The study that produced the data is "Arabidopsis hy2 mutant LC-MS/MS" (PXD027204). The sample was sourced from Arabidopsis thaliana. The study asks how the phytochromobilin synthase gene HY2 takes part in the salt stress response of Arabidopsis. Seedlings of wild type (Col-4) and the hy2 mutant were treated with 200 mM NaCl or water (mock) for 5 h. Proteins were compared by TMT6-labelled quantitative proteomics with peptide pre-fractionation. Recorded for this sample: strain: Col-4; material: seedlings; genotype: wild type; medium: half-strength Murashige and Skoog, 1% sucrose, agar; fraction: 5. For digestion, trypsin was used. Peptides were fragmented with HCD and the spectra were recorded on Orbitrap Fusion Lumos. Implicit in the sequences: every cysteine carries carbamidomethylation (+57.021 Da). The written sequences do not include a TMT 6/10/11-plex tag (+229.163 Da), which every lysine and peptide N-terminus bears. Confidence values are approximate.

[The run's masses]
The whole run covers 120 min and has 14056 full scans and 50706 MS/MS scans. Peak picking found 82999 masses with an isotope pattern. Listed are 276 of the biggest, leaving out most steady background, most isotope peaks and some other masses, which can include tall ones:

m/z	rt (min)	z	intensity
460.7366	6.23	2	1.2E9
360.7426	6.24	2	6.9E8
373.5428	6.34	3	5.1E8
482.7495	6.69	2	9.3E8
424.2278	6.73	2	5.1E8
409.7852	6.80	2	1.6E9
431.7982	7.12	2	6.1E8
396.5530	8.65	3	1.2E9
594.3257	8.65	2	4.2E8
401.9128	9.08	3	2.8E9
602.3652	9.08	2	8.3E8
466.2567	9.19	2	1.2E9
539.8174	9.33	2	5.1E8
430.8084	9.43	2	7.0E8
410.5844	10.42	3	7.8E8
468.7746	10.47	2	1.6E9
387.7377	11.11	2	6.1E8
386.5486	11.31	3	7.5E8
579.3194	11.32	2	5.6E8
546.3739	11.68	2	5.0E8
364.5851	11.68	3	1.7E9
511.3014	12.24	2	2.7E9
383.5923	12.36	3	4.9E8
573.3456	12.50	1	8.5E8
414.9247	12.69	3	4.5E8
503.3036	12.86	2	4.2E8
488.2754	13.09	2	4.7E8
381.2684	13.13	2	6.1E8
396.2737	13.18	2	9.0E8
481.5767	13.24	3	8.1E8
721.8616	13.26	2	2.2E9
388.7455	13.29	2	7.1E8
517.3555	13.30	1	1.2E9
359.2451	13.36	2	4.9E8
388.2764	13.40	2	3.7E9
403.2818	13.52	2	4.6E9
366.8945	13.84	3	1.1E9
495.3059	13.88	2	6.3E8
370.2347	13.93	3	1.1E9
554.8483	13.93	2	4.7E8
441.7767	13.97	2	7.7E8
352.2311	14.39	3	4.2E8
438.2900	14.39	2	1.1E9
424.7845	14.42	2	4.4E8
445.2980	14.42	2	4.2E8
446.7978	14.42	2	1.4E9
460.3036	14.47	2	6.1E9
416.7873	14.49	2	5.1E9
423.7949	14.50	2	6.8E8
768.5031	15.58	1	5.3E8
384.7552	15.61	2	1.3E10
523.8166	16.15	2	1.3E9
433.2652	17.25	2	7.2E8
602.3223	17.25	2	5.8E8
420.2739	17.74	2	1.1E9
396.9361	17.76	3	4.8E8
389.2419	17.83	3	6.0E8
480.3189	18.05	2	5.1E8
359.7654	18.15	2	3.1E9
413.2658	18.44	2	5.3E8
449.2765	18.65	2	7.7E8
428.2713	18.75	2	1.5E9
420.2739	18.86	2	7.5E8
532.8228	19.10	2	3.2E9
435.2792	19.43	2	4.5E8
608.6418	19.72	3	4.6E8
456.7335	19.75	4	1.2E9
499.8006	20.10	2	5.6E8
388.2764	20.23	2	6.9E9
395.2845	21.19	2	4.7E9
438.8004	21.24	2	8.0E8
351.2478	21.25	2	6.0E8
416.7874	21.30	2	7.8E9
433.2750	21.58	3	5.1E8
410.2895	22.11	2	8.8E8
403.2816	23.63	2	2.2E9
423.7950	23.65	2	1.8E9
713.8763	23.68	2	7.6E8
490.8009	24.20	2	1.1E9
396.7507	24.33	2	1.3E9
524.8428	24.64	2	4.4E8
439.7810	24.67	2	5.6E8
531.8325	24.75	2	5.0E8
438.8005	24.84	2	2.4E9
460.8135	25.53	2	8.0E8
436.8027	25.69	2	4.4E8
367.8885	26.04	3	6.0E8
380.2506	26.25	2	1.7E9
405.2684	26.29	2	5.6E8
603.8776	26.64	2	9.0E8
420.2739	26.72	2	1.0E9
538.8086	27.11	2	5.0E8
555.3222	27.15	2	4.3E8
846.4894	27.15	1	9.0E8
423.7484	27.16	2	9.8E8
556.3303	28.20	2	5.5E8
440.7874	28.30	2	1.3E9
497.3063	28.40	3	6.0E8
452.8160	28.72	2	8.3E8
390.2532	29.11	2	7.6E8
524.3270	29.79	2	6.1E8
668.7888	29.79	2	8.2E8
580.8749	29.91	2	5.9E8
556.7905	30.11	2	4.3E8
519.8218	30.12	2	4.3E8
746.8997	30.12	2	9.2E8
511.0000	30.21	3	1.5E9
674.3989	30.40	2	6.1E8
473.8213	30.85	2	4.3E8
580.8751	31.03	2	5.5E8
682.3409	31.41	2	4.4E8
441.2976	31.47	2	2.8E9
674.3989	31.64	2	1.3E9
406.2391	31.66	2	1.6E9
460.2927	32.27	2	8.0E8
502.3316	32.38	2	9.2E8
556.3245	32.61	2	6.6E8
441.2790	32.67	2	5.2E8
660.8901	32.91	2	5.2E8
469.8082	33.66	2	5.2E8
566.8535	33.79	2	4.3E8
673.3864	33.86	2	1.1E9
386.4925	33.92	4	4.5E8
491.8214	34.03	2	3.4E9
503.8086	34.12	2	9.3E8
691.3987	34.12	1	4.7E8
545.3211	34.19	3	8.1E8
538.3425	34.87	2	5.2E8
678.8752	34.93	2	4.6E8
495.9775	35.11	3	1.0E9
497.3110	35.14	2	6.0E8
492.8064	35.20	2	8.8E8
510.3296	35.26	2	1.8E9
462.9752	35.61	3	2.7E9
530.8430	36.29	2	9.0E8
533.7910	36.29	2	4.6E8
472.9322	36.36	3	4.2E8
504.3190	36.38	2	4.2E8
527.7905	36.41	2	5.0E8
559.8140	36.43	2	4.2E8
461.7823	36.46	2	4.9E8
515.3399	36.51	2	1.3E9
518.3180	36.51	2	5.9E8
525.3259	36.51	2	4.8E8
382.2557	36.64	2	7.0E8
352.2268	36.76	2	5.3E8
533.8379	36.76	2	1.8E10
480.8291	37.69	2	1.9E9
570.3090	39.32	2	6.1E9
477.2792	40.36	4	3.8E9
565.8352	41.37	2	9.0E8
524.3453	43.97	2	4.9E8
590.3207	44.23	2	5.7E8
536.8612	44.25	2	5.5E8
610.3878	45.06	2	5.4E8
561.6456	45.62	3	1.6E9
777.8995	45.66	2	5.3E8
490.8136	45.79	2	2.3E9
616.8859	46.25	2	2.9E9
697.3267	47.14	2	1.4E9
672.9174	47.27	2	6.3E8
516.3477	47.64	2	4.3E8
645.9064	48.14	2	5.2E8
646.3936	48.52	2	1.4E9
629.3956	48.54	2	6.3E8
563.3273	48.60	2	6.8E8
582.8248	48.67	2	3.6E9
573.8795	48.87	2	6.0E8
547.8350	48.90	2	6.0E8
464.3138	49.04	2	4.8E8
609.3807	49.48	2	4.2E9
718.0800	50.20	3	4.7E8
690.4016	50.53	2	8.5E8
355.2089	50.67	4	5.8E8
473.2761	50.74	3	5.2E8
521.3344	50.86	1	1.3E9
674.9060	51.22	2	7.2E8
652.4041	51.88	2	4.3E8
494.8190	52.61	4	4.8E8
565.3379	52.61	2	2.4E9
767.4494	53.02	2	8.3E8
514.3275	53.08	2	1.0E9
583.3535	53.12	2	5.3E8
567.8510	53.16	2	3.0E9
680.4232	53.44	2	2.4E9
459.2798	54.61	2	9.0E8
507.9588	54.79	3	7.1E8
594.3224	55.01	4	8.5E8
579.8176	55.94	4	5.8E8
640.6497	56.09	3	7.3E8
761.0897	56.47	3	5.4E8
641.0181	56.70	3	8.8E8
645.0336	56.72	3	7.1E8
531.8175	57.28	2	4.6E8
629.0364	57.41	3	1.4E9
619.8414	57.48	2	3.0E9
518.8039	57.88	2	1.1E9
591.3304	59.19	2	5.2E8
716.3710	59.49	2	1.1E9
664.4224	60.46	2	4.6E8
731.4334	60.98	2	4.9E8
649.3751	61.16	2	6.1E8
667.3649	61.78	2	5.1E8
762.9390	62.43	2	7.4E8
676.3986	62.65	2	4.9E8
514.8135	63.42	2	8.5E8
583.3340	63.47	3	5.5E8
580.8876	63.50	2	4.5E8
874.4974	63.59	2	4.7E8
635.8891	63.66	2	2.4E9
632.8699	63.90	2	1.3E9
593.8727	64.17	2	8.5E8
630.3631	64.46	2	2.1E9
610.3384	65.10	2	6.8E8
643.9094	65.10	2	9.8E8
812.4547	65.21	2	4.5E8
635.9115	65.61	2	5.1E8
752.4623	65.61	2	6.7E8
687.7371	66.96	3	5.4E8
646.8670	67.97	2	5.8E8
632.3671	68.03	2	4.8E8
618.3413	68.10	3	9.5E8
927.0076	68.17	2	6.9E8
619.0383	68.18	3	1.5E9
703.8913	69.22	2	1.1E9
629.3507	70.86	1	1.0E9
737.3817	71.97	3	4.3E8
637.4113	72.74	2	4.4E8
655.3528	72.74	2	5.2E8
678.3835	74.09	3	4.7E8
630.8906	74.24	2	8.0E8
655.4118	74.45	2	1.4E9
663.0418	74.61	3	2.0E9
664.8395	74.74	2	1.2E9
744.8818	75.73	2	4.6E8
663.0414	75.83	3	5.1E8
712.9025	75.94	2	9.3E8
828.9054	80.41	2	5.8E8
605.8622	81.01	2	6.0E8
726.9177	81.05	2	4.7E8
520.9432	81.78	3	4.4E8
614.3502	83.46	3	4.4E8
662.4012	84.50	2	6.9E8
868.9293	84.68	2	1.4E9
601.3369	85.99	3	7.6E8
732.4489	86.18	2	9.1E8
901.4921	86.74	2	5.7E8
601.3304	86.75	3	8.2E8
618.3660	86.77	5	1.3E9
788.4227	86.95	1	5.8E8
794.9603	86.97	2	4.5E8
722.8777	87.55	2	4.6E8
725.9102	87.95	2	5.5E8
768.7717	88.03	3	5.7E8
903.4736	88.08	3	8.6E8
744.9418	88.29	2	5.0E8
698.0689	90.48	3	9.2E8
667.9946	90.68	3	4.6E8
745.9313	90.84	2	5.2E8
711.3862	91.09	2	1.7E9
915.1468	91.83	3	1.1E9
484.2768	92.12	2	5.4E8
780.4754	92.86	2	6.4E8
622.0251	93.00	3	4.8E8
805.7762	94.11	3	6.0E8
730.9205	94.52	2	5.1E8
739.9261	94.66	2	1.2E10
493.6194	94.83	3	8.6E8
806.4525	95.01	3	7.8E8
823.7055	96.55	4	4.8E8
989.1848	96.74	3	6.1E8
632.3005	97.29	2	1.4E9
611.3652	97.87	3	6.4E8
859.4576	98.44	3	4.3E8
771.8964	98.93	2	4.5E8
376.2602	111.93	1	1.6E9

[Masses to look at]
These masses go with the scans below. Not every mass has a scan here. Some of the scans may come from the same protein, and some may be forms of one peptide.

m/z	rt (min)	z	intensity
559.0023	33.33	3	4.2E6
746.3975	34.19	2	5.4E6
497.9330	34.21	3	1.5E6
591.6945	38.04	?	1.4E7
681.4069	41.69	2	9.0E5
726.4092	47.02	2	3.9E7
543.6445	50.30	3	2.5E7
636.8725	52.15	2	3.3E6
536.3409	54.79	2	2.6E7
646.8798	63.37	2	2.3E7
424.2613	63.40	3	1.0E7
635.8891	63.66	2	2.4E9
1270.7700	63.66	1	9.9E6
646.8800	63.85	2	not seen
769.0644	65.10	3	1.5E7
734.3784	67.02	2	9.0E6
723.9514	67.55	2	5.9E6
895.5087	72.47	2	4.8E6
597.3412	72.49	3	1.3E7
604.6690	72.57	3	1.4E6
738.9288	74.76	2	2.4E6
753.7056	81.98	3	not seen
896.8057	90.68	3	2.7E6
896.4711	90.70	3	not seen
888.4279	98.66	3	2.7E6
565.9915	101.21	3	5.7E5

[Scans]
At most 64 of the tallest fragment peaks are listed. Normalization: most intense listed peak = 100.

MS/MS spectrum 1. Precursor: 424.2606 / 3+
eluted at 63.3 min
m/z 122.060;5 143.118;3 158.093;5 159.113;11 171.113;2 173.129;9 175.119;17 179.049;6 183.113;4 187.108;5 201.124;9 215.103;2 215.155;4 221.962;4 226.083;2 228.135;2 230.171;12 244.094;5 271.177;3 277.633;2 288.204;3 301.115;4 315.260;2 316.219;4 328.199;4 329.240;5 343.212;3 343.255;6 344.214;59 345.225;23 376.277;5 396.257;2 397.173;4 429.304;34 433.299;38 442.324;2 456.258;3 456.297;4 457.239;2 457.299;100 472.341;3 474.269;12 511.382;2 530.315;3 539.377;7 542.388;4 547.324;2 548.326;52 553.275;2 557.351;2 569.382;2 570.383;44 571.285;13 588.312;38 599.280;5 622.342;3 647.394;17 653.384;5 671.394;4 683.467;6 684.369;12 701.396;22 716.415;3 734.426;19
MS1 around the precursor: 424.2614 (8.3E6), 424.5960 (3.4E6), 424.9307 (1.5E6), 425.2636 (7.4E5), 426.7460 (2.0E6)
Interpreted peaks: 175.12 (y1 +R), 288.20 (y2 +I), 345.23 (y3 +G), 474.27 (y4 +E), 588.31 (y5 +N), 701.40 (y6 +L), 344.21 (b1 +N), 457.30 (b2 +I), 570.38 (b3 +L), 683.47 (b4 +L), 158.09 (y1-NH3), 271.18 (y2-NH3), 328.20 (y3-NH3), 456.26 (y4-H2O), 457.24 (y4-NH3), 571.29 (y5-NH3), 684.37 (y6-NH3), 316.22 (a1), 429.30 (a2), 542.39 (a3), 143.12 (int GI-CO), 171.11 (int GI), 226.08 (int NE-H2O), 228.14 (int LN), 244.09 (int NE), 301.12 (int NEG), 230.17 (cleaved tag)
Call: NILLNEGIR, almost certain
From: Photosystem II D2 protein (psbD, P56761)

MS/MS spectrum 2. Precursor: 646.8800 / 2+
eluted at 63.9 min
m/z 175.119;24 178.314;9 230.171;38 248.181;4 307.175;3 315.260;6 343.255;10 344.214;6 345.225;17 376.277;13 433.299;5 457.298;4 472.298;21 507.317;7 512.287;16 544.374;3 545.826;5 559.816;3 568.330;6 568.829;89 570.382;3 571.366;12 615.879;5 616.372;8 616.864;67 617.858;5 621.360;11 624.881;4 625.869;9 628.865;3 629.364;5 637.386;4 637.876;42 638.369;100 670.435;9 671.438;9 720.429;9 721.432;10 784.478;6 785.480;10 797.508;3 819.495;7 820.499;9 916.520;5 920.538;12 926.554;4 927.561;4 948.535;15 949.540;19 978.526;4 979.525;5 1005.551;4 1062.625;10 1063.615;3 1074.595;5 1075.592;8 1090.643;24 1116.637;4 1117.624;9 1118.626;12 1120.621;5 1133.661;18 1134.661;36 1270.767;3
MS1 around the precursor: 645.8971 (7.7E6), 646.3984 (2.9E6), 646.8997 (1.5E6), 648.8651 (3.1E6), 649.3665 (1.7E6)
Compared with scan 1, the neutral mass is about 21.99 Da heavier. The peaks in common include that scan's b1, b2, b3, y1 and y3.
Interpreted peaks: 175.12 (y1 +R), 345.23 (y3 +GI), 949.54 (y8), 344.21 (b1 +N), 457.30 (b2 +I), 570.38 (b3 +L), 797.51 (b5 +LN), 948.54 (b6 +E[Cation:Na]), 1005.55 (b7 +G), 920.54 (a6), 637.88 (precursor-H2O++), 638.37 (precursor-NH3++), 230.17 (cleaved tag)
Call: NILLNEGIR plus a sodium ion in place of a proton (+21.982 Da), site not determined, more likely than not
From: Photosystem II D2 protein (psbD, P56761), if the peptide is right

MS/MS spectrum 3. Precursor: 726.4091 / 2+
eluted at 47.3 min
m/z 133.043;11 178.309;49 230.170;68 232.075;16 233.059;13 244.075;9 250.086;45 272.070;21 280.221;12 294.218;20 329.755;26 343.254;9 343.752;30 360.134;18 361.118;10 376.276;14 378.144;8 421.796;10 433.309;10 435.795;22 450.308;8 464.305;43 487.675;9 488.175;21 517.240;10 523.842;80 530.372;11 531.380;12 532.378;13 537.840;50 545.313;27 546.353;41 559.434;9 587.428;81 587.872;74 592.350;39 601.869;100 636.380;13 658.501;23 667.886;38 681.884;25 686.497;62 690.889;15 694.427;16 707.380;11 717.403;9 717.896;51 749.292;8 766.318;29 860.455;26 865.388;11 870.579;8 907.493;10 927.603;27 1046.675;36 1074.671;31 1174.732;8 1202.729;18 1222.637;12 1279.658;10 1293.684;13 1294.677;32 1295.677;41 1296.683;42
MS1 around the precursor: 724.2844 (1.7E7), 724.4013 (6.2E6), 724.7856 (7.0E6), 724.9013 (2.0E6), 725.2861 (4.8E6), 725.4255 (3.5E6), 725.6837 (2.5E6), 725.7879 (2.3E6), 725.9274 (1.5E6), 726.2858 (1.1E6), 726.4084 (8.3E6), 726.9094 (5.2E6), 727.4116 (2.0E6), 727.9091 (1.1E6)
Interpreted peaks: 250.09 (y2 +CA), 378.14 (y3 +Q), 766.32 (y7), 865.39 (y8 +V), 587.43 (b1 +K), 686.50 (b2 +V), 870.58 (b4 +PS), 435.80 (b4++), 927.60 (b5 +G), 464.31 (b5++), 1074.67 (b6 +F), 537.84 (b6++), 1202.73 (b7 +Q), 601.87 (b7++), 681.88 (b8++ +C), 232.08 (y2-H2O), 360.13 (y3-H2O), 361.12 (y3-NH3), 749.29 (y7-NH3), 559.43 (a1), 658.50 (a2), 1046.68 (a6), 1174.73 (a7), 717.40 (precursor-H2O++), 717.90 (precursor-NH3++), 517.24 (int PSGFQ), 133.04 (imm. C(cam)), 230.17 (cleaved tag)
Call: KVPSGFQCA, almost certain
From: Lipid transfer protein EARLI 1 (EARLI1, Q39176)

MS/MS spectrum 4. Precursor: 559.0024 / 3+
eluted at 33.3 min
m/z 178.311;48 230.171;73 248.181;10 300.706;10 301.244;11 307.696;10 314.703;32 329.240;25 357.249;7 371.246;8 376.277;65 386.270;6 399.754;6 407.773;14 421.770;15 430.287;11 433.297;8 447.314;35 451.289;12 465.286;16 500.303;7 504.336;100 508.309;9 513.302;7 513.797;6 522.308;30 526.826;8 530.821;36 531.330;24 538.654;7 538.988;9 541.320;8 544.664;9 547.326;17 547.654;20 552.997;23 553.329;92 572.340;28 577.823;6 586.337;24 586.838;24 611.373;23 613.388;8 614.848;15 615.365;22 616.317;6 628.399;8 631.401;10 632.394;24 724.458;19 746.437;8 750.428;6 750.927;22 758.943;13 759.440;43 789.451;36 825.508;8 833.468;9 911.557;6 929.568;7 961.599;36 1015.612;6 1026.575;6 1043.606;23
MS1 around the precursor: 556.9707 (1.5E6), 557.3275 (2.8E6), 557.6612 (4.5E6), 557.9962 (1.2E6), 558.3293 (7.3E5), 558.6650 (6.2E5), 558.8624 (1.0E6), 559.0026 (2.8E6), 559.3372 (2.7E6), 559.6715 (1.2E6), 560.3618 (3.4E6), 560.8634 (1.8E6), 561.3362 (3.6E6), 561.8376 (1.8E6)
Interpreted peaks: 376.28 (y1 +K), 447.31 (y2 +A), 504.34 (y3 +G), 632.39 (y4 +Q), 746.44 (y5 +N), 833.47 (y6 +S), 386.27 (b1 +R), 628.40 (b3 +LE), 314.70 (b3++), 371.25 (b4++ +I), 421.77 (b5++ +T), 929.57 (b6 +S), 465.29 (b6++), 1043.61 (b7 +N), 522.31 (b7++), 586.34 (b8++ +Q), 614.85 (b9++ +G), 430.29 (y2-NH3), 615.37 (y4-NH3), 611.37 (b3-NH3), 724.46 (b4-NH3), 825.51 (b5-NH3), 911.56 (b6-H2O), 1026.58 (b7-NH3), 513.30 (b7-H2O++), 513.80 (b7-NH3++), 577.82 (b8-NH3++), 1015.61 (a7), 553.00 (precursor-H2O+++), 553.33 (precursor-NH3+++), 230.17 (cleaved tag), 586.84 (b8++ isotope)
Call: RLEITSNQGAK, almost certain
From: Probable receptor-like protein kinase At5g38990 (At5g38990, Q9FID9) (or a close relative)

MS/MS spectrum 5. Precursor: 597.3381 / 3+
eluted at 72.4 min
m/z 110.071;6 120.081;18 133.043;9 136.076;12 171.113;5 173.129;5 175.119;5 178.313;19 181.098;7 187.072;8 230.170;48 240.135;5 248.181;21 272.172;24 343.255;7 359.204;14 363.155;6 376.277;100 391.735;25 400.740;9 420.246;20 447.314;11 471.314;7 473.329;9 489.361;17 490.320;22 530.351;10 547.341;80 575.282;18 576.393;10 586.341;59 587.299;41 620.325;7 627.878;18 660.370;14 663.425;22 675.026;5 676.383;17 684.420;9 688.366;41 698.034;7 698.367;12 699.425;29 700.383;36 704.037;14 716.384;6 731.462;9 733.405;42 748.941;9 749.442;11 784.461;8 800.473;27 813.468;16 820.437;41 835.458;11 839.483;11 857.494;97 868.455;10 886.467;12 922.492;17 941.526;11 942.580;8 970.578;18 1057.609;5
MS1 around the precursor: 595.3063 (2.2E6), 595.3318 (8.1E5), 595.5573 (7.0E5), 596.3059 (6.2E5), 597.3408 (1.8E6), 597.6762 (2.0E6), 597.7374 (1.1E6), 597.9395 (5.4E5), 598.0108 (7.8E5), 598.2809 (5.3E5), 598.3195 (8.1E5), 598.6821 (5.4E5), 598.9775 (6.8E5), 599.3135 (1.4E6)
Interpreted peaks: 376.28 (y1 +K), 490.32 (y2 +N), 547.34 (y3 +G), 676.38 (y4 +E), 733.41 (y5 +G), 820.44 (y6 +S), 343.26 (b1 +I), 471.31 (b2 +Q), 586.34 (b3 +D), 699.43 (b4 +L), 800.47 (b5 +T), 857.49 (b6 +G), 970.58 (b7 +L), 1057.61 (b8 +S), 716.38 (y5-NH3), 839.48 (b6-H2O), 942.58 (a7), 171.11 (int GL), 187.07 (int GE), 230.17 (cleaved tag)
Call: IQDLTGLSGEGNK, highly likely
From: Stearoyl-[acyl-carrier-protein] 9-desaturase 7, chloroplastic (FAB2, O22832)

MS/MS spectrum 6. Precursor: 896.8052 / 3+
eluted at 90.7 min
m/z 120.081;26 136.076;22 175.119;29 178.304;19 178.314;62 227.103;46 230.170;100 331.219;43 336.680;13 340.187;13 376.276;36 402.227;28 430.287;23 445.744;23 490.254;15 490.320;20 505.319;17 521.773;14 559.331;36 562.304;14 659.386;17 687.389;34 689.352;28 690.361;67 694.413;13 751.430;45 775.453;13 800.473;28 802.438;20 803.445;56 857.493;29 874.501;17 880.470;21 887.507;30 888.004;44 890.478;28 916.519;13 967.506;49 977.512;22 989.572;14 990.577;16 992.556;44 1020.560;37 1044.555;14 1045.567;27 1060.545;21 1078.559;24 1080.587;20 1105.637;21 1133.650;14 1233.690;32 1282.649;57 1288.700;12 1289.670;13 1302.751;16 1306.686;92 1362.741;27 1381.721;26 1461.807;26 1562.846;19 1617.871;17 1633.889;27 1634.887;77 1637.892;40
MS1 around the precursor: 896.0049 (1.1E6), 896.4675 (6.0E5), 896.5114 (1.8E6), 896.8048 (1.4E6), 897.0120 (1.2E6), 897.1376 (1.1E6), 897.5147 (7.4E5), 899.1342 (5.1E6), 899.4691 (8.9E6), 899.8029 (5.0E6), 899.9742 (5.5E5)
Interpreted peaks: 376.28 (y1 +K), 490.32 (y2 +N), 694.41 (y4 +GF), 751.43 (y5 +G), 880.47 (y6 +E), 967.51 (y7 +S), 1080.59 (y8 +I), 1306.69 (y10 +PE), 331.22 (b1 +T), 562.30 (b4 +SGS), 690.36 (b5 +Q), 803.45 (b6 +L), 890.48 (b7 +S), 977.51 (b8 +S), 1078.56 (b9 +T), 1282.65 (b11 +FG), 1381.72 (b12 +V), 1289.67 (y10-NH3), 1060.55 (b9-H2O), 775.45 (a6), 340.19 (int PEI), 120.08 (imm. F), 230.17 (cleaved tag)
Call: TSGSQLSSTFGVPEISEGGFNK with an M+1 precursor, almost certain
From: non-specific serine/threonine protein kinase (Q9MAI7)

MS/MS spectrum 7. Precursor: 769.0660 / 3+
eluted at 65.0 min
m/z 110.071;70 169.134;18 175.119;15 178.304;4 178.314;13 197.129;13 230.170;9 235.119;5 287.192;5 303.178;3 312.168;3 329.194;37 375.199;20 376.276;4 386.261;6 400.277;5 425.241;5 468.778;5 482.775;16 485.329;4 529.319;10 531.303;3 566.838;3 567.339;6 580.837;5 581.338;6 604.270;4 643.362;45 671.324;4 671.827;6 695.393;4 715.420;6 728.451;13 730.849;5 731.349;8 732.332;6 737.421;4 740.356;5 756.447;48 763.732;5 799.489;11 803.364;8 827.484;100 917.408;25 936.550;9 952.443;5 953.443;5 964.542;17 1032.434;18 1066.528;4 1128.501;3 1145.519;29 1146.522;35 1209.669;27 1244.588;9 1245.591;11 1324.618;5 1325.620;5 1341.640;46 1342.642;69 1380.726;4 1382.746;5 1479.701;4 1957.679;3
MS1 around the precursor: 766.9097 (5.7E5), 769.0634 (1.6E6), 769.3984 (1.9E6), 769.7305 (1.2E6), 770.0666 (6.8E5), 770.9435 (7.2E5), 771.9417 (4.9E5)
Interpreted peaks: 175.12 (y1 +R), 375.20 (y3 +AE), 604.27 (y5 +ND), 732.33 (y6 +Q), 803.36 (y7 +A), 917.41 (y8 +N), 1032.43 (y9 +D), 1145.52 (y10 +L), 1244.59 (y11 +V), 1341.64 (y12 +P), 671.32 (y12++), 287.19 (b1 +G), 400.28 (b2 +L), 529.32 (b3 +E), 643.36 (b4 +N), 756.45 (b5 +L), 827.48 (b6 +A), 964.54 (b7 +H), 482.78 (b7++), 531.30 (b8++ +P), 580.84 (b9++ +V), 1128.50 (y10-NH3), 1324.62 (y12-NH3), 730.85 (y13-H2O++), 728.45 (a5), 799.49 (a6), 936.55 (a7), 169.13 (int PV-CO), 197.13 (int PV), 235.12 (int HP), 425.24 (int PVLD), 110.07 (imm. H), 230.17 (cleaved tag), 581.34 (b9++ isotope), 731.35 (y13-H2O++ isotope), 1146.52 (y10 isotope), 1245.59 (y11 isotope), 1325.62 (y12-NH3 isotope), 1342.64 (y12 isotope)
Call: GLENLAHPVLDNAQNDAER, almost certain
From: Glutamate NMDA receptor subunit epsilon-1, putative (DUF3598) (BFA1, F4J1U2)

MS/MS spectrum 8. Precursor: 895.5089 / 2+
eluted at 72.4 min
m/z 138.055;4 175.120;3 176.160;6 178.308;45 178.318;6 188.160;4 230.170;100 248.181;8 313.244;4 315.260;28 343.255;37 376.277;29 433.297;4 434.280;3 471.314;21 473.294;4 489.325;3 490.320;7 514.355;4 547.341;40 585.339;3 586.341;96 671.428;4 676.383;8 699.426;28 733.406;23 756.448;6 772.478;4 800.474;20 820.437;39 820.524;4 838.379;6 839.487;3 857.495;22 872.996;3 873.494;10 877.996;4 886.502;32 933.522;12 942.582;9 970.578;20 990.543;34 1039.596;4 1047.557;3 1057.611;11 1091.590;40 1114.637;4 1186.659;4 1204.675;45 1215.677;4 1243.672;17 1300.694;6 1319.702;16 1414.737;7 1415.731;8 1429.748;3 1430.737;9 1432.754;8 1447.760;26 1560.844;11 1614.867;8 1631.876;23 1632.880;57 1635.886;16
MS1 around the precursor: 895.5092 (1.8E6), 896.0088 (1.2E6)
The same neutral mass as scan 5, at another charge and at about the same time. Recurring here: scan 5's b7, b8, y1, y2, y3, y4, y5 and y6.
Interpreted peaks: 376.28 (y1 +K), 490.32 (y2 +N), 547.34 (y3 +G), 676.38 (y4 +E), 733.41 (y5 +G), 820.44 (y6 +S), 933.52 (y7 +L), 990.54 (y8 +G), 1091.59 (y9 +T), 1204.68 (y10 +L), 1319.70 (y11 +D), 1447.76 (y12 +Q), 343.26 (b1 +I), 471.31 (b2 +Q), 586.34 (b3 +D), 699.43 (b4 +L), 800.47 (b5 +T), 857.50 (b6 +G), 970.58 (b7 +L), 1057.61 (b8 +S), 1114.64 (b9 +G), 1243.67 (b10 +E), 1300.69 (b11 +G), 1414.74 (b12 +N), 473.29 (y2-NH3), 1186.66 (y10-H2O), 1429.75 (y12-H2O), 1430.74 (y12-NH3), 839.49 (b6-H2O), 1039.60 (b8-H2O), 315.26 (a1), 671.43 (a4), 772.48 (a5), 942.58 (a7), 1215.68 (a10), 886.50 (precursor-H2O++), 230.17 (cleaved tag), 1415.73 (b12 isotope)
Call: IQDLTGLSGEGNK, almost certain
From: Stearoyl-[acyl-carrier-protein] 9-desaturase 7, chloroplastic (FAB2, O22832)

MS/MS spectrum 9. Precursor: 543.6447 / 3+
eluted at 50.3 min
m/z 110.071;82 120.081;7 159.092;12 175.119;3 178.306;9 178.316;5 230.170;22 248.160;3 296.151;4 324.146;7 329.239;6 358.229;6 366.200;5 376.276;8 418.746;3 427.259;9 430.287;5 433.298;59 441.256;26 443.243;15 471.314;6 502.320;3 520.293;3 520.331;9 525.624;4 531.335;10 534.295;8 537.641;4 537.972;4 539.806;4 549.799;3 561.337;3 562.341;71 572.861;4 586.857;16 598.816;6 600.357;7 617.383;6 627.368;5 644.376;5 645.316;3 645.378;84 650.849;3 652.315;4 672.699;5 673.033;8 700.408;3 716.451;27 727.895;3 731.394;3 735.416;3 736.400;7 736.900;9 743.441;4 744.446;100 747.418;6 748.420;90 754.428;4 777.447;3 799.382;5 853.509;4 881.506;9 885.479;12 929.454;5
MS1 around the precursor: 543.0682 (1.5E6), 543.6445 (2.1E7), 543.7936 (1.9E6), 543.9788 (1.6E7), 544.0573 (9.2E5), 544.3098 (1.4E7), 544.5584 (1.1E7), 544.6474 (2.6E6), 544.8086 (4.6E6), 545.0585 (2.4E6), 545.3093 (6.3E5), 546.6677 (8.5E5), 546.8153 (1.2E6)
Interpreted peaks: 376.28 (y1 +K), 433.30 (y2 +G), 562.34 (y3 +E), 748.42 (y4 +W), 885.48 (y5 +H), 443.24 (y5++), 549.80 (y7++ +NV), 650.85 (y9++ +TT), 329.24 (b1 +V), 430.29 (b2 +T), 531.34 (b3 +T), 645.38 (b4 +N), 744.45 (b5 +V), 881.51 (b6 +H), 441.26 (b6++), 534.30 (b7++ +W), 598.82 (b8++ +E), 731.39 (y4-NH3), 366.20 (y4-NH3++), 627.37 (b4-H2O), 617.38 (a4), 716.45 (a5), 853.51 (a6), 537.64 (precursor-H2O+++), 537.97 (precursor-NH3+++), 296.15 (int HW-CO), 324.15 (int HW), 110.07 (imm. H), 159.09 (imm. W), 230.17 (cleaved tag)
Call: VTTNVHWEGK, almost certain
From: Glutamate NMDA receptor subunit epsilon-1, putative (DUF3598) (BFA1, F4J1U2)

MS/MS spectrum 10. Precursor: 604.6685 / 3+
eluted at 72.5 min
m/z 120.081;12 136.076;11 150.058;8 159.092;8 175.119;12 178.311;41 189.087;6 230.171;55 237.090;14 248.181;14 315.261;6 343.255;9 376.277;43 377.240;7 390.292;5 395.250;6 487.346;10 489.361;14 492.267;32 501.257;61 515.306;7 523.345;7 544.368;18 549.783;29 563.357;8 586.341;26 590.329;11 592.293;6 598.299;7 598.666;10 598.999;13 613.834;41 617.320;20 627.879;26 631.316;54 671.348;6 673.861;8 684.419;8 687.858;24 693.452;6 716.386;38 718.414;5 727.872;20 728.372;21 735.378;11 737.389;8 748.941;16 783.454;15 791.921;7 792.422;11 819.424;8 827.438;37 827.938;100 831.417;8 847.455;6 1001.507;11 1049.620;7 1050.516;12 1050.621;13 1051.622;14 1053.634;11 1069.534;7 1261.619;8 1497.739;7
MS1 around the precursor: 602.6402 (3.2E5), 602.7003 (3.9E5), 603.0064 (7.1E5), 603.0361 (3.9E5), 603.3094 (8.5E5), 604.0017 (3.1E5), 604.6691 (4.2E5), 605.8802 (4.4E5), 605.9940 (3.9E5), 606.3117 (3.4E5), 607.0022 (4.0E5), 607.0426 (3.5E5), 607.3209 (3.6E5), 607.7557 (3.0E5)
Interpreted peaks: no assignments
Call: unknown

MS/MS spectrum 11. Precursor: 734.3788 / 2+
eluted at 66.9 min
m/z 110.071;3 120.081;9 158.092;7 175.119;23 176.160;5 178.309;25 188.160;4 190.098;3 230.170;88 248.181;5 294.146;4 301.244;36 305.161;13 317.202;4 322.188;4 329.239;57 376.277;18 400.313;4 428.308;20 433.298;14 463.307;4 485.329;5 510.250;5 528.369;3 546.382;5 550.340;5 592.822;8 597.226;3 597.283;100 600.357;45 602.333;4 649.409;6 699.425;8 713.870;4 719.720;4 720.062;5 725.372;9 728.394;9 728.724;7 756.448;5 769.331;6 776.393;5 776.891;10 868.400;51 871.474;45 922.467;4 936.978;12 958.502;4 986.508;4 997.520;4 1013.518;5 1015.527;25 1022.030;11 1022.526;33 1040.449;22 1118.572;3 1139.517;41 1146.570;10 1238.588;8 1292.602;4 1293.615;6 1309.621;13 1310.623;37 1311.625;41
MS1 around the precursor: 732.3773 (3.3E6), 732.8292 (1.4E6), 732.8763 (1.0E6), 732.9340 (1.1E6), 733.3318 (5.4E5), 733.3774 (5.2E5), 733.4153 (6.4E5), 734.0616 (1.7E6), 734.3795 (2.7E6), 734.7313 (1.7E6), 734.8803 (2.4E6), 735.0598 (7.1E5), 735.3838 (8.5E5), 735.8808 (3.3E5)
Interpreted peaks: 175.12 (y1 +R), 322.19 (y2 +F), 510.25 (y4 +GM), 597.28 (y5 +S), 769.33 (y7 +GD), 868.40 (y8 +V), 1040.45 (y10 +GD), 1139.52 (y11 +V), 329.24 (b1 +V), 428.31 (b2 +V), 485.33 (b3 +G), 600.36 (b4 +D), 699.43 (b5 +V), 756.45 (b6 +G), 871.47 (b7 +D), 958.50 (b8 +S), 1015.53 (b9 +G), 1146.57 (b10 +M), 158.09 (y1-NH3), 305.16 (y2-NH3), 997.52 (b9-H2O), 301.24 (a1), 400.31 (a2), 1118.57 (a10), 725.37 (precursor-H2O++), 120.08 (imm. F), 230.17 (cleaved tag)
Call: VVGDVGDSGMFR, almost certain
From: Probable receptor-like protein kinase At5g38990 (At5g38990, Q9FID9)

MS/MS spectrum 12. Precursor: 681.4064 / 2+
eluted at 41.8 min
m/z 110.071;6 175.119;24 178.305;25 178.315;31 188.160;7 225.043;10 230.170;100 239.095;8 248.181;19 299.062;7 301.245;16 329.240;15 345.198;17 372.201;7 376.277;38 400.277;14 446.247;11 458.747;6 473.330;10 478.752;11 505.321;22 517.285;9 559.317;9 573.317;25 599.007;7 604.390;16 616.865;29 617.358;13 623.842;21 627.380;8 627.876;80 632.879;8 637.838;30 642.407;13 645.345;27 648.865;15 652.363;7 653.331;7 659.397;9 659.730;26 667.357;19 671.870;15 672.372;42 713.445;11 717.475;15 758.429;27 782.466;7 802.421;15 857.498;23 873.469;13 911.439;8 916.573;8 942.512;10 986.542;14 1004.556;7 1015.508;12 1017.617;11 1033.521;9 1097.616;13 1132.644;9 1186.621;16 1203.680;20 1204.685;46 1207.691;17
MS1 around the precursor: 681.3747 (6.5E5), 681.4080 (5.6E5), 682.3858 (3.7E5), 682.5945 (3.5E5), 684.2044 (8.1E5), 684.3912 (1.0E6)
Interpreted peaks: 376.28 (y1 +K), 505.32 (y2 +E), 604.39 (y3 +V), 717.48 (y4 +L), 916.57 (y6 +AQ), 1017.62 (y7 +T), 345.20 (b1 +D), 446.25 (b2 +T), 517.29 (b3 +A), 645.35 (b4 +Q), 758.43 (b5 +L), 857.50 (b6 +V), 986.54 (b7 +E), 230.17 (cleaved tag)
Call: DTAQLVEK, almost certain
From: Probable pectin methyltransferase QUA2 (QUA2, Q9C9Q8)

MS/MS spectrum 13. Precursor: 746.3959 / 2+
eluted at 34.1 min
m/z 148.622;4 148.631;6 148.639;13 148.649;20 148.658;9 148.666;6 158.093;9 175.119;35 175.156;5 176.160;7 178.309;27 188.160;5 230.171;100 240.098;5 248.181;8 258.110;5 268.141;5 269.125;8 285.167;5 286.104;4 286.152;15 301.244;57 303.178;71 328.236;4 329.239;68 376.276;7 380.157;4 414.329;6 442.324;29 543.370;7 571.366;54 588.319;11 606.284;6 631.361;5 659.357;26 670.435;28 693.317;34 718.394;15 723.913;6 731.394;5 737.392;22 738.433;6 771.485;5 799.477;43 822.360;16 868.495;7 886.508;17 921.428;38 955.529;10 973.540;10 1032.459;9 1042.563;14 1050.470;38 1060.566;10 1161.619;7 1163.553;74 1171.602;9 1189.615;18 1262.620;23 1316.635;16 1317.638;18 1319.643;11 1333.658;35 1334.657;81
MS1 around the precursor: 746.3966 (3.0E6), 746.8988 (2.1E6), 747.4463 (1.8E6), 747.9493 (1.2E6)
Interpreted peaks: 175.12 (y1 +R), 303.18 (y2 +Q), 606.28 (y5 +SSE), 693.32 (y6 +S), 822.36 (y7 +E), 921.43 (y8 +V), 1050.47 (y9 +E), 1163.55 (y10 +I), 329.24 (b1 +V), 442.32 (b2 +I), 571.37 (b3 +E), 670.44 (b4 +V), 799.48 (b5 +E), 886.51 (b6 +S), 973.54 (b7 +S), 1060.57 (b8 +S), 1189.62 (b9 +E), 158.09 (y1-NH3), 285.17 (y2-H2O), 286.15 (y2-NH3), 1032.46 (y9-H2O), 868.50 (b6-H2O), 955.53 (b7-H2O), 1042.56 (b8-H2O), 1171.60 (b9-H2O), 301.24 (a1), 414.33 (a2), 543.37 (a3), 771.49 (a5), 1161.62 (a9), 737.39 (precursor-H2O++), 240.10 (int EQ-H2O), 258.11 (int EQ), 230.17 (cleaved tag)
Call: VIEVESSSEQR, almost certain
From: Probable pectin methyltransferase QUA2 (QUA2, Q9C9Q8)

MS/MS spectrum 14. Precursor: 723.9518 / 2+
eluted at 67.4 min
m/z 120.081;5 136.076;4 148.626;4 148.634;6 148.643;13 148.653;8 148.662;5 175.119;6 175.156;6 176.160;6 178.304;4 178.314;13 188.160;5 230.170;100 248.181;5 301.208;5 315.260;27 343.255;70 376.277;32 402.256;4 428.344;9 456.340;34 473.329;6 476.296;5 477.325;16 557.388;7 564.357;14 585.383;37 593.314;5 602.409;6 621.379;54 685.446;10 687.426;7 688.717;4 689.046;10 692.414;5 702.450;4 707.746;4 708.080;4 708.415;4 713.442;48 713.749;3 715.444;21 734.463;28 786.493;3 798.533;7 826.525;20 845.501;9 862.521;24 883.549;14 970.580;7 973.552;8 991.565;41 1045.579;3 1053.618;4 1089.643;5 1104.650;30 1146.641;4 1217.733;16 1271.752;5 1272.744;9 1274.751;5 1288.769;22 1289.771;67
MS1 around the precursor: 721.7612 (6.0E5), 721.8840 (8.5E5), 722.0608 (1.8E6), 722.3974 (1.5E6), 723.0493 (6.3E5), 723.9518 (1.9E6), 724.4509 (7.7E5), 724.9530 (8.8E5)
Interpreted peaks: 376.28 (y1 +K), 477.33 (y2 +T), 564.36 (y3 +S), 621.38 (y4 +G), 734.46 (y5 +L), 862.52 (y6 +Q), 991.57 (y7 +E), 1104.65 (y8 +I), 343.26 (b1 +L), 456.34 (b2 +I), 585.38 (b3 +E), 713.44 (b4 +Q), 826.53 (b5 +L), 883.55 (b6 +G), 970.58 (b7 +S), 845.50 (y6-NH3), 973.55 (y7-H2O), 1053.62 (b8-H2O), 315.26 (a1), 428.34 (a2), 557.39 (a3), 685.45 (a4), 798.53 (a5), 715.44 (precursor-NH3++), 230.17 (cleaved tag)
Call: LIEQLGSTK, almost certain
From: non-specific serine/threonine protein kinase (Q9MAI7)

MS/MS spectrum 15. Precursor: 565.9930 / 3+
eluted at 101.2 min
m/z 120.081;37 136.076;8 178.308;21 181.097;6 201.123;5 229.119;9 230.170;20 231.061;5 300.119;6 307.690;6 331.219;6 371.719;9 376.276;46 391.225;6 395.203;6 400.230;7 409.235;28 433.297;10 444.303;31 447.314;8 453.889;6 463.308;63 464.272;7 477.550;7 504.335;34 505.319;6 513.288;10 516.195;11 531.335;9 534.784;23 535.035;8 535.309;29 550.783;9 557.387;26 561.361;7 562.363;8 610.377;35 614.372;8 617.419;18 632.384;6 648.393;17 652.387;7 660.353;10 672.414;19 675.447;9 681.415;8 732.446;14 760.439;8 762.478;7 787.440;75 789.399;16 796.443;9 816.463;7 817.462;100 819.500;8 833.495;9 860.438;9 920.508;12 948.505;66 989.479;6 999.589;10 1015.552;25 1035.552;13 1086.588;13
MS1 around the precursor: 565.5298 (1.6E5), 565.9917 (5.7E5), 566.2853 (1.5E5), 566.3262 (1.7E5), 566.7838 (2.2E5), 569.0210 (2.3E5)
Interpreted peaks: 376.28 (y1 +K), 463.31 (y2 +S), 610.38 (y3 +F), 681.42 (y4 +A), 796.44 (y5 +D), 331.22 (b1 +T), 444.30 (b2 +L), 557.39 (b3 +I), 672.41 (b4 +D), 787.44 (b5 +D), 1015.55 (b7 +LD), 1086.59 (b8 +A), 120.08 (imm. F), 230.17 (cleaved tag)
Call: TLIDDLDAFSK, almost certain
From: AAA-ATPase At1g43910 (At1g43910, Q9LP11)

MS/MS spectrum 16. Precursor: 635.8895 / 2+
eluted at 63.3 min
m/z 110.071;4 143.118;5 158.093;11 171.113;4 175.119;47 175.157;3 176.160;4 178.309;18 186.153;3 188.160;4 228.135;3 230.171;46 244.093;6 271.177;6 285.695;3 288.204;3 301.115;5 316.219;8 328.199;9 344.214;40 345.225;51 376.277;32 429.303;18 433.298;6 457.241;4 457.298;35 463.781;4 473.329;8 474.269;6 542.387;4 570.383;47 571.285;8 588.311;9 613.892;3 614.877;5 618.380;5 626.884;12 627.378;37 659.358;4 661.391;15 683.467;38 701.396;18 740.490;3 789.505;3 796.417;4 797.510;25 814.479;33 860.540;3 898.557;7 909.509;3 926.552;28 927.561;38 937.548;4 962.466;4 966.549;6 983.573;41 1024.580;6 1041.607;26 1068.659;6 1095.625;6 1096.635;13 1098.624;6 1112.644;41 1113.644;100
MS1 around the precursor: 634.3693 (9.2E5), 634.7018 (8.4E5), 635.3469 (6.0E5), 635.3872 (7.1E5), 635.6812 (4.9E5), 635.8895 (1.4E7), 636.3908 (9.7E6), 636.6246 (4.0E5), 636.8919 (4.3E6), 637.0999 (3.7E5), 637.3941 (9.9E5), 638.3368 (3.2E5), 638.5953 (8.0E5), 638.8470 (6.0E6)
The same neutral mass as scan 1, at another charge and at about the same time. Recurring here: scan 1's b3, b4, y1, y2, y3, y4, y5 and y6.
Interpreted peaks: 175.12 (y1 +R), 288.20 (y2 +I), 345.23 (y3 +G), 474.27 (y4 +E), 588.31 (y5 +N), 701.40 (y6 +L), 814.48 (y7 +L), 927.56 (y8 +I), 344.21 (b1 +N), 457.30 (b2 +I), 570.38 (b3 +L), 683.47 (b4 +L), 797.51 (b5 +N), 926.55 (b6 +E), 983.57 (b7 +G), 158.09 (y1-NH3), 271.18 (y2-NH3), 328.20 (y3-NH3), 457.24 (y4-NH3), 571.29 (y5-NH3), 966.55 (b7-NH3), 316.22 (a1), 429.30 (a2), 542.39 (a3), 898.56 (a6), 626.88 (precursor-H2O++), 627.38 (precursor-NH3++), 143.12 (int GI-CO), 171.11 (int GI), 228.14 (int LN), 244.09 (int NE), 301.12 (int NEG), 230.17 (cleaved tag)
Call: NILLNEGIR, almost certain
From: Photosystem II D2 protein (psbD, P56761)

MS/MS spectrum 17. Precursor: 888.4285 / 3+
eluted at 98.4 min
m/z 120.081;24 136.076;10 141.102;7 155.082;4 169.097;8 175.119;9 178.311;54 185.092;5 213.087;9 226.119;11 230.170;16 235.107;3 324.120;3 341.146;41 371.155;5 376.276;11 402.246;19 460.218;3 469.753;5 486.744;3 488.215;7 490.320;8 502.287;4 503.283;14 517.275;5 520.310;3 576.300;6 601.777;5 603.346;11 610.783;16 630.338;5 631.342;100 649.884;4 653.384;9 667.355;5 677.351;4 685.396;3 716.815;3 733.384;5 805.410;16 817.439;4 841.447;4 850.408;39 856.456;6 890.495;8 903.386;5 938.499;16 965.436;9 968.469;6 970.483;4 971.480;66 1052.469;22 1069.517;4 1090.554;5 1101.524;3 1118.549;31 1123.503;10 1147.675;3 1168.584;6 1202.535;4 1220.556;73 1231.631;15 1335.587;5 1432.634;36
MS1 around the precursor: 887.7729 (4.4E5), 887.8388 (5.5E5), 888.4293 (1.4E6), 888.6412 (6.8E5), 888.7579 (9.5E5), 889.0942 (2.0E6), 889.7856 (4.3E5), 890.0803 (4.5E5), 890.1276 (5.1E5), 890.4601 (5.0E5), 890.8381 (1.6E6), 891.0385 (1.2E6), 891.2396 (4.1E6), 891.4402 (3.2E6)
Interpreted peaks: 175.12 (y1 +R), 402.25 (y3 +QV), 517.28 (y4 +D), 850.41 (y7 +GFE), 965.44 (y8 +D), 1052.47 (y9 +S), 1123.50 (y10 +A), 1220.56 (y11 +P), 610.78 (y11++), 1335.59 (y12 +D), 1432.63 (y13 +P), 503.28 (b2 +SW), 631.34 (b3 +Q), 856.46 (b5 +PQ), 971.48 (b6 +D), 1118.55 (b7 +F), 1231.63 (b8 +L), 1202.54 (y11-H2O), 601.78 (y11-H2O++), 1101.52 (b7-NH3), 603.35 (a3), 1090.55 (a7), 141.10 (int PA-CO), 169.10 (int PA), 185.09 (int PD-CO), 213.09 (int PD), 226.12 (int QP), 341.15 (int PQD), 371.16 (int DPAS), 488.22 (int PQDF), 120.08 (imm. F), 230.17 (cleaved tag)
Call: SWQPQDFLPDPASDGFEDQVR, almost certain
From: Stearoyl-[acyl-carrier-protein] 9-desaturase 7, chloroplastic (FAB2, O22832)

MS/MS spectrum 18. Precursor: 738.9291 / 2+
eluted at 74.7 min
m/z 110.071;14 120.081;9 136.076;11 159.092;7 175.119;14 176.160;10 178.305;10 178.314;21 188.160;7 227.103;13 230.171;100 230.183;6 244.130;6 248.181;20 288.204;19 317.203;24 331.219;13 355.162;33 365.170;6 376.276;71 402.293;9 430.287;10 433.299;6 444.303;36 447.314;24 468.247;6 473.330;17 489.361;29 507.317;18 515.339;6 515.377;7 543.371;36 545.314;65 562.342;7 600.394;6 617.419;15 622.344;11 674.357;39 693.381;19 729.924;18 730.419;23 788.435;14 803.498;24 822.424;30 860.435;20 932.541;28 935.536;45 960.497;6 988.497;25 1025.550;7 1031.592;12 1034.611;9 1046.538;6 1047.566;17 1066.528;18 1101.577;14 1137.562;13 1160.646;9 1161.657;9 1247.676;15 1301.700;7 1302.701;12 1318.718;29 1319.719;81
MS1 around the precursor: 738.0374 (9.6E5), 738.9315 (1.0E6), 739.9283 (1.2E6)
Interpreted peaks: 376.28 (y1 +K), 489.36 (y2 +L), 617.42 (y3 +Q), 803.50 (y4 +W), 932.54 (y5 +E), 1047.57 (y6 +D), 1160.65 (y7 +I), 317.20 (b1 +S), 430.29 (b2 +I), 545.31 (b3 +D), 674.36 (b4 +E), 860.44 (b5 +W), 988.50 (b6 +Q), 1101.58 (b7 +L), 600.39 (y3-NH3), 402.29 (a2), 960.50 (a6), 729.92 (precursor-H2O++), 730.42 (precursor-NH3++), 159.09 (imm. W), 230.17 (cleaved tag), 1161.66 (y7 isotope)
Call: SIDEWQLK, almost certain
From: T30E16.16 (Q9LQ56)

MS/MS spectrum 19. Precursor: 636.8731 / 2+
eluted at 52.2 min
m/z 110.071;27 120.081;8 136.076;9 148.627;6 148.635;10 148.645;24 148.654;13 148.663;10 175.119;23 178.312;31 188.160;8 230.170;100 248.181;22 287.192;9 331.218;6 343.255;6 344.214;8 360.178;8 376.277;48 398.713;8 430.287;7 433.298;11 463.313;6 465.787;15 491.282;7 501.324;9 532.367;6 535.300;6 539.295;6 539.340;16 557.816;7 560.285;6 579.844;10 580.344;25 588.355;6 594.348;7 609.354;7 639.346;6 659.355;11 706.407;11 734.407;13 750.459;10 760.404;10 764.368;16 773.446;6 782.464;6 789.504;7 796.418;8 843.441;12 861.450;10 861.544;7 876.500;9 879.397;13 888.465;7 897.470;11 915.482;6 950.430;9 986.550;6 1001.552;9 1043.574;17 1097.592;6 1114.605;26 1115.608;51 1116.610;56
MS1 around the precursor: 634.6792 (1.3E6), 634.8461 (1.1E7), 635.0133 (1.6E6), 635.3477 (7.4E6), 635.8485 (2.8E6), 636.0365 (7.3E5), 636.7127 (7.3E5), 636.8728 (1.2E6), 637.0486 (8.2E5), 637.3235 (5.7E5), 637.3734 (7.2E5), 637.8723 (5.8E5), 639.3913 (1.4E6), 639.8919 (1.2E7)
Interpreted peaks: 376.28 (y1 +K), 539.34 (y2 +Y), 782.46 (y5 +GSV), 986.55 (y7 +GF), 287.19 (b1 +G), 344.21 (b2 +G), 491.28 (b3 +F), 734.41 (b6 +GSV), 897.47 (b7 +Y), 706.41 (a6), 120.08 (imm. F), 136.08 (imm. Y), 230.17 (cleaved tag)
Call: GGFGSVYK, almost certain
From: Probable receptor-like protein kinase At5g38990 (At5g38990, Q9FID9) (or a close relative)
Another precursor seems to contribute: LSGGDHIHAGTVVGK, charge 3, m/z 636.04; its peaks: 430.29 (b2), 433.30 (y2), 532.37 (y3), 659.36 (b5), 789.50 (y6), 796.42 (b6)

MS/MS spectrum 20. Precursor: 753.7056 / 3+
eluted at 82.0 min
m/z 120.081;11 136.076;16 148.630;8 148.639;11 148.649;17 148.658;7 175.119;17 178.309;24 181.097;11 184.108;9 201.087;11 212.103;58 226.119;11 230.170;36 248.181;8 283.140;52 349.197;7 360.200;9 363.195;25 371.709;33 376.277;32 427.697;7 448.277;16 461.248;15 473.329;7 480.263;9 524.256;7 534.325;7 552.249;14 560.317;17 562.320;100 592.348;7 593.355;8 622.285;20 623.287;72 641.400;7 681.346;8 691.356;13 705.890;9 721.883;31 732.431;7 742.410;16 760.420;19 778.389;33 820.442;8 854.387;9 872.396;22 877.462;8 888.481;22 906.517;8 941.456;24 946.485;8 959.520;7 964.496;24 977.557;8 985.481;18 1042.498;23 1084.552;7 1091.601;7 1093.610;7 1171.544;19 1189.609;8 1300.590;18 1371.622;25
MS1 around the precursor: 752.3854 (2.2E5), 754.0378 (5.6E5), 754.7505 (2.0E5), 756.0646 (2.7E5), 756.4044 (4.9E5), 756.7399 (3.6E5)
Interpreted peaks: 175.12 (y1 +R), 360.20 (y3 +AN), 461.25 (y4 +T), 560.32 (y5 +V), 691.36 (y6 +M), 778.39 (y7 +S), 941.46 (y8 +Y), 1042.50 (y9 +T), 1171.54 (y10 +E), 1300.59 (y11 +E), 1371.62 (y12 +A), 448.28 (b2 +AF), 562.32 (b3 +N), 760.42 (b5 +PT), 888.48 (b6 +Q), 959.52 (b7 +A), 742.41 (b5-H2O), 534.33 (a3), 120.08 (imm. F), 136.08 (imm. Y), 230.17 (cleaved tag)
Call: AFNPTQAEETYSMVTANR, almost certain
From: Photosystem II D2 protein (psbD, P56761)

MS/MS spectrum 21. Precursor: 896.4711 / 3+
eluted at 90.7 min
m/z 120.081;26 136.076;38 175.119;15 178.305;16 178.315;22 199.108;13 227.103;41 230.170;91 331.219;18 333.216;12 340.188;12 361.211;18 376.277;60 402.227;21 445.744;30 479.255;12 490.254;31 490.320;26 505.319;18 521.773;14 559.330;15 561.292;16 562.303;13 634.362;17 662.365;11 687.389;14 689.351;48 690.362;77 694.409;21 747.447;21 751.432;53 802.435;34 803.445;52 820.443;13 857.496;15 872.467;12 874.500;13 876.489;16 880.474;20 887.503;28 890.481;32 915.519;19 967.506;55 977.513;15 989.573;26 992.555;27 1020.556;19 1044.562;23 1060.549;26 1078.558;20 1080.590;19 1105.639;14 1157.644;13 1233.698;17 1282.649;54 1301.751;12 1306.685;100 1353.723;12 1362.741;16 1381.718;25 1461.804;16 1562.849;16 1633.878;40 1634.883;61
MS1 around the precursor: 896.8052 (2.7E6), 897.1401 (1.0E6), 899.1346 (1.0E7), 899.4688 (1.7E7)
Interpreted peaks: 376.28 (y1 +K), 490.32 (y2 +N), 694.41 (y4 +GF), 751.43 (y5 +G), 880.47 (y6 +E), 967.51 (y7 +S), 1080.59 (y8 +I), 1306.69 (y10 +PE), 331.22 (b1 +T), 562.30 (b4 +SGS), 690.36 (b5 +Q), 803.45 (b6 +L), 890.48 (b7 +S), 977.51 (b8 +S), 1078.56 (b9 +T), 1282.65 (b11 +FG), 1381.72 (b12 +V), 872.47 (b7-H2O), 1060.55 (b9-H2O), 662.37 (a5), 1353.72 (a12), 199.11 (int PE-CO), 227.10 (int PE), 340.19 (int PEI), 120.08 (imm. F), 230.17 (cleaved tag)
Call: TSGSQLSSTFGVPEISEGGFNK, almost certain
From: non-specific serine/threonine protein kinase (Q9MAI7)
Another precursor seems to contribute: MEAQILELEEK, charge 2, m/z 896.00; its peaks: 490.25 (b2), 505.32 (y2), 561.29 (b3), 634.36 (y3), 689.35 (b4), 747.45 (y4), 802.44 (b5), 876.49 (y5), 915.52 (b6), 989.57 (y6), 1044.56 (b7), 1157.64 (b8), 1301.75 (y9)

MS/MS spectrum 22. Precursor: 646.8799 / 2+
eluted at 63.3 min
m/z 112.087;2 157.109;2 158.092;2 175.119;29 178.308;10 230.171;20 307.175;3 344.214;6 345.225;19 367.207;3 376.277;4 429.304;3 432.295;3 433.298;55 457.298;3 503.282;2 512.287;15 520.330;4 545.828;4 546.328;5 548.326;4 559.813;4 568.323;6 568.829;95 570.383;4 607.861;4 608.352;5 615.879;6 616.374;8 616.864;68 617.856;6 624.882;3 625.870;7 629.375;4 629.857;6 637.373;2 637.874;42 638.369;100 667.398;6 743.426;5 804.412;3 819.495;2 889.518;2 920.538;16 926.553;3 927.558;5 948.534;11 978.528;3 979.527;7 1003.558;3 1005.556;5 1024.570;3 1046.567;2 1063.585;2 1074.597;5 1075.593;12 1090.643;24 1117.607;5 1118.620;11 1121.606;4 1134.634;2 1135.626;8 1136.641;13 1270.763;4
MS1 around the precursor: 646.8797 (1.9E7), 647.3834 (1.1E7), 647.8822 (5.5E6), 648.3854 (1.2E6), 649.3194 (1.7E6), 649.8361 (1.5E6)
Relative to scan 16, this peptide measures about 21.98 Da heavier. Shared peaks include scan 16's b1, b2, b3, y1 and y3. Shifted by that mass: that scan's b6 to 948.53, b7 to 1005.56.
Interpreted peaks: 175.12 (y1 +R), 345.23 (y3 +GI), 344.21 (b1 +N), 457.30 (b2 +I), 570.38 (b3 +L), 948.53 (b6 +LNE[Cation:Na]), 1005.56 (b7 +G), 157.11 (y1-H2O), 158.09 (y1-NH3), 429.30 (a2), 920.54 (a6), 637.87 (precursor-H2O++), 638.37 (precursor-NH3++), 112.09 (imm. R-NH3), 230.17 (cleaved tag)
Call: NILLNEGIR, carrying a sodium ion in place of a proton (+21.982 Da) at an undetermined site, more likely than not
From: Photosystem II D2 protein (psbD, P56761), if the peptide is right

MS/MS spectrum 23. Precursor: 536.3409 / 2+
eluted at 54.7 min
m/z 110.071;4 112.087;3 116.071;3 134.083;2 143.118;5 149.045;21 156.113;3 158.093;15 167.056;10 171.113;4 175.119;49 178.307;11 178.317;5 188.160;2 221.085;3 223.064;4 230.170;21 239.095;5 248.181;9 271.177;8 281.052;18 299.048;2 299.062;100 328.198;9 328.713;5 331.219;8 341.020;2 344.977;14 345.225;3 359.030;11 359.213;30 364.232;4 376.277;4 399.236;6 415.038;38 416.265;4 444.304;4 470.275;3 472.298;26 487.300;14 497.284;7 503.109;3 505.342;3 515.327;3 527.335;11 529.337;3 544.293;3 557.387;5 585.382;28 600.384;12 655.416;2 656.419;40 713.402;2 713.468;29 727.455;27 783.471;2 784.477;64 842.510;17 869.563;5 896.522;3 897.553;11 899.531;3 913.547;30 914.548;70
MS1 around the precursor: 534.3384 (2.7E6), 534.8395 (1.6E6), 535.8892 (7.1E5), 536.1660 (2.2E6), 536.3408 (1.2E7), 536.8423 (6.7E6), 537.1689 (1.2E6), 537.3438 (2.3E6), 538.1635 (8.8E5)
Interpreted peaks: 175.12 (y1 +R), 345.23 (y3 +GL), 416.27 (y4 +A), 487.30 (y5 +A), 600.38 (y6 +I), 713.47 (y7 +L), 359.21 (b1 +E), 472.30 (b2 +L), 585.38 (b3 +I), 656.42 (b4 +A), 727.46 (b5 +A), 784.48 (b6 +G), 158.09 (y1-NH3), 271.18 (y2-NH3), 328.20 (y3-NH3), 399.24 (y4-NH3), 470.28 (y5-NH3), 331.22 (a1), 444.30 (a2), 557.39 (a3), 527.34 (precursor-H2O++), 143.12 (int GL-CO), 171.11 (int GL), 112.09 (imm. R-NH3), 230.17 (cleaved tag)
Call: ELIAAGLR, almost certain
From: Serine carboxypeptidase-like 22 (SCPL22, Q1PF08) (or a close relative)

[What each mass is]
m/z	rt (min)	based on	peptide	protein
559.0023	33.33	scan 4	RLEITSNQGAK	At5g38990 (or a close relative)
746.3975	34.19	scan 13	VIEVESSSEQR	QUA2
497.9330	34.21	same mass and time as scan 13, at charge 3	VIEVESSSEQR	QUA2
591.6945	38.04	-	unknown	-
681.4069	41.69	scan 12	DTAQLVEK	QUA2
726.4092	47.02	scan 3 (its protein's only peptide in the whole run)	KVPSGFQCA	EARLI1 (rests on one peptide)
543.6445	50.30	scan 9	VTTNVHWEGK	BFA1
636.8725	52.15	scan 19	GGFGSVYK	At5g38990 (or a close relative)
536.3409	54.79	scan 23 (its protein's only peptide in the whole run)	ELIAAGLR	SCPL22 (or a close relative) (rests on one peptide)
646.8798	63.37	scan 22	NILLNEGIR, carrying a sodium ion in place of a proton (+21.982 Da) at an undetermined site (uncertain)	psbD, if the peptide is right
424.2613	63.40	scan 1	NILLNEGIR	psbD
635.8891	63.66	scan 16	NILLNEGIR	psbD
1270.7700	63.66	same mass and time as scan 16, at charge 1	NILLNEGIR	psbD
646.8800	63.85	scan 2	NILLNEGIR and a sodium ion in place of a proton (+21.982 Da), position not fixed by the fragments (uncertain)	psbD, if the peptide is right
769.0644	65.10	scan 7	GLENLAHPVLDNAQNDAER	BFA1
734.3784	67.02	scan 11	VVGDVGDSGMFR	At5g38990
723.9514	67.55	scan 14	LIEQLGSTK	non-specific serine/threonine protein kinase (Q9MAI7)
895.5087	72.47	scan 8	IQDLTGLSGEGNK	FAB2
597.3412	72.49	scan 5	IQDLTGLSGEGNK	FAB2
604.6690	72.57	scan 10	unknown	-
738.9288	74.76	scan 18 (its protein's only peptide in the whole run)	SIDEWQLK	T30E16.16 (Q9LQ56) (rests on one peptide)
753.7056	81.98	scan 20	AFNPTQAEETYSMVTANR	psbD
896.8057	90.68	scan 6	TSGSQLSSTFGVPEISEGGFNK with an M+1 precursor	non-specific serine/threonine protein kinase (Q9MAI7)
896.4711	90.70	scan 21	TSGSQLSSTFGVPEISEGGFNK	non-specific serine/threonine protein kinase (Q9MAI7)
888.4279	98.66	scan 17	SWQPQDFLPDPASDGFEDQVR	FAB2
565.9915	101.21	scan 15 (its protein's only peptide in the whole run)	TLIDDLDAFSK	At1g43910 (rests on one peptide)

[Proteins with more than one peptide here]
- Scans 1, 16 and 20: 2 peptides of Photosystem II D2 protein (psbD, P56761). These scans cover residues 235-252 and 319-327 of its 353 residues. Scans 2 and 22 may belong here too.
- Scans 4, 11 and 19: 3 peptides of Probable receptor-like protein kinase At5g38990 (At5g38990, Q9FID9). These scans cover residues 226-237, 534-541 and 555-565 of its 880 residues. 2 of the peptides could also come from a close relative.
- Scans 5, 8 and 17: 2 peptides of Stearoyl-[acyl-carrier-protein] 9-desaturase 7, chloroplastic (FAB2, O22832). These scans cover residues 99-119 and 348-360 of its 401 residues.
- Scans 6, 14 and 21: 2 peptides of non-specific serine/threonine protein kinase (Q9MAI7). These scans cover residues 385-406 and 620-628 of its 690 residues.
- Scans 7 and 9: 2 peptides of Glutamate NMDA receptor subunit epsilon-1, putative (DUF3598) (BFA1, F4J1U2). These scans cover residues 239-257 and 311-320 of its 396 residues.
- Scans 12 and 13: 2 peptides of Probable pectin methyltransferase QUA2 (QUA2, Q9C9Q8). These scans cover residues 639-646 and 660-670 of its 684 residues.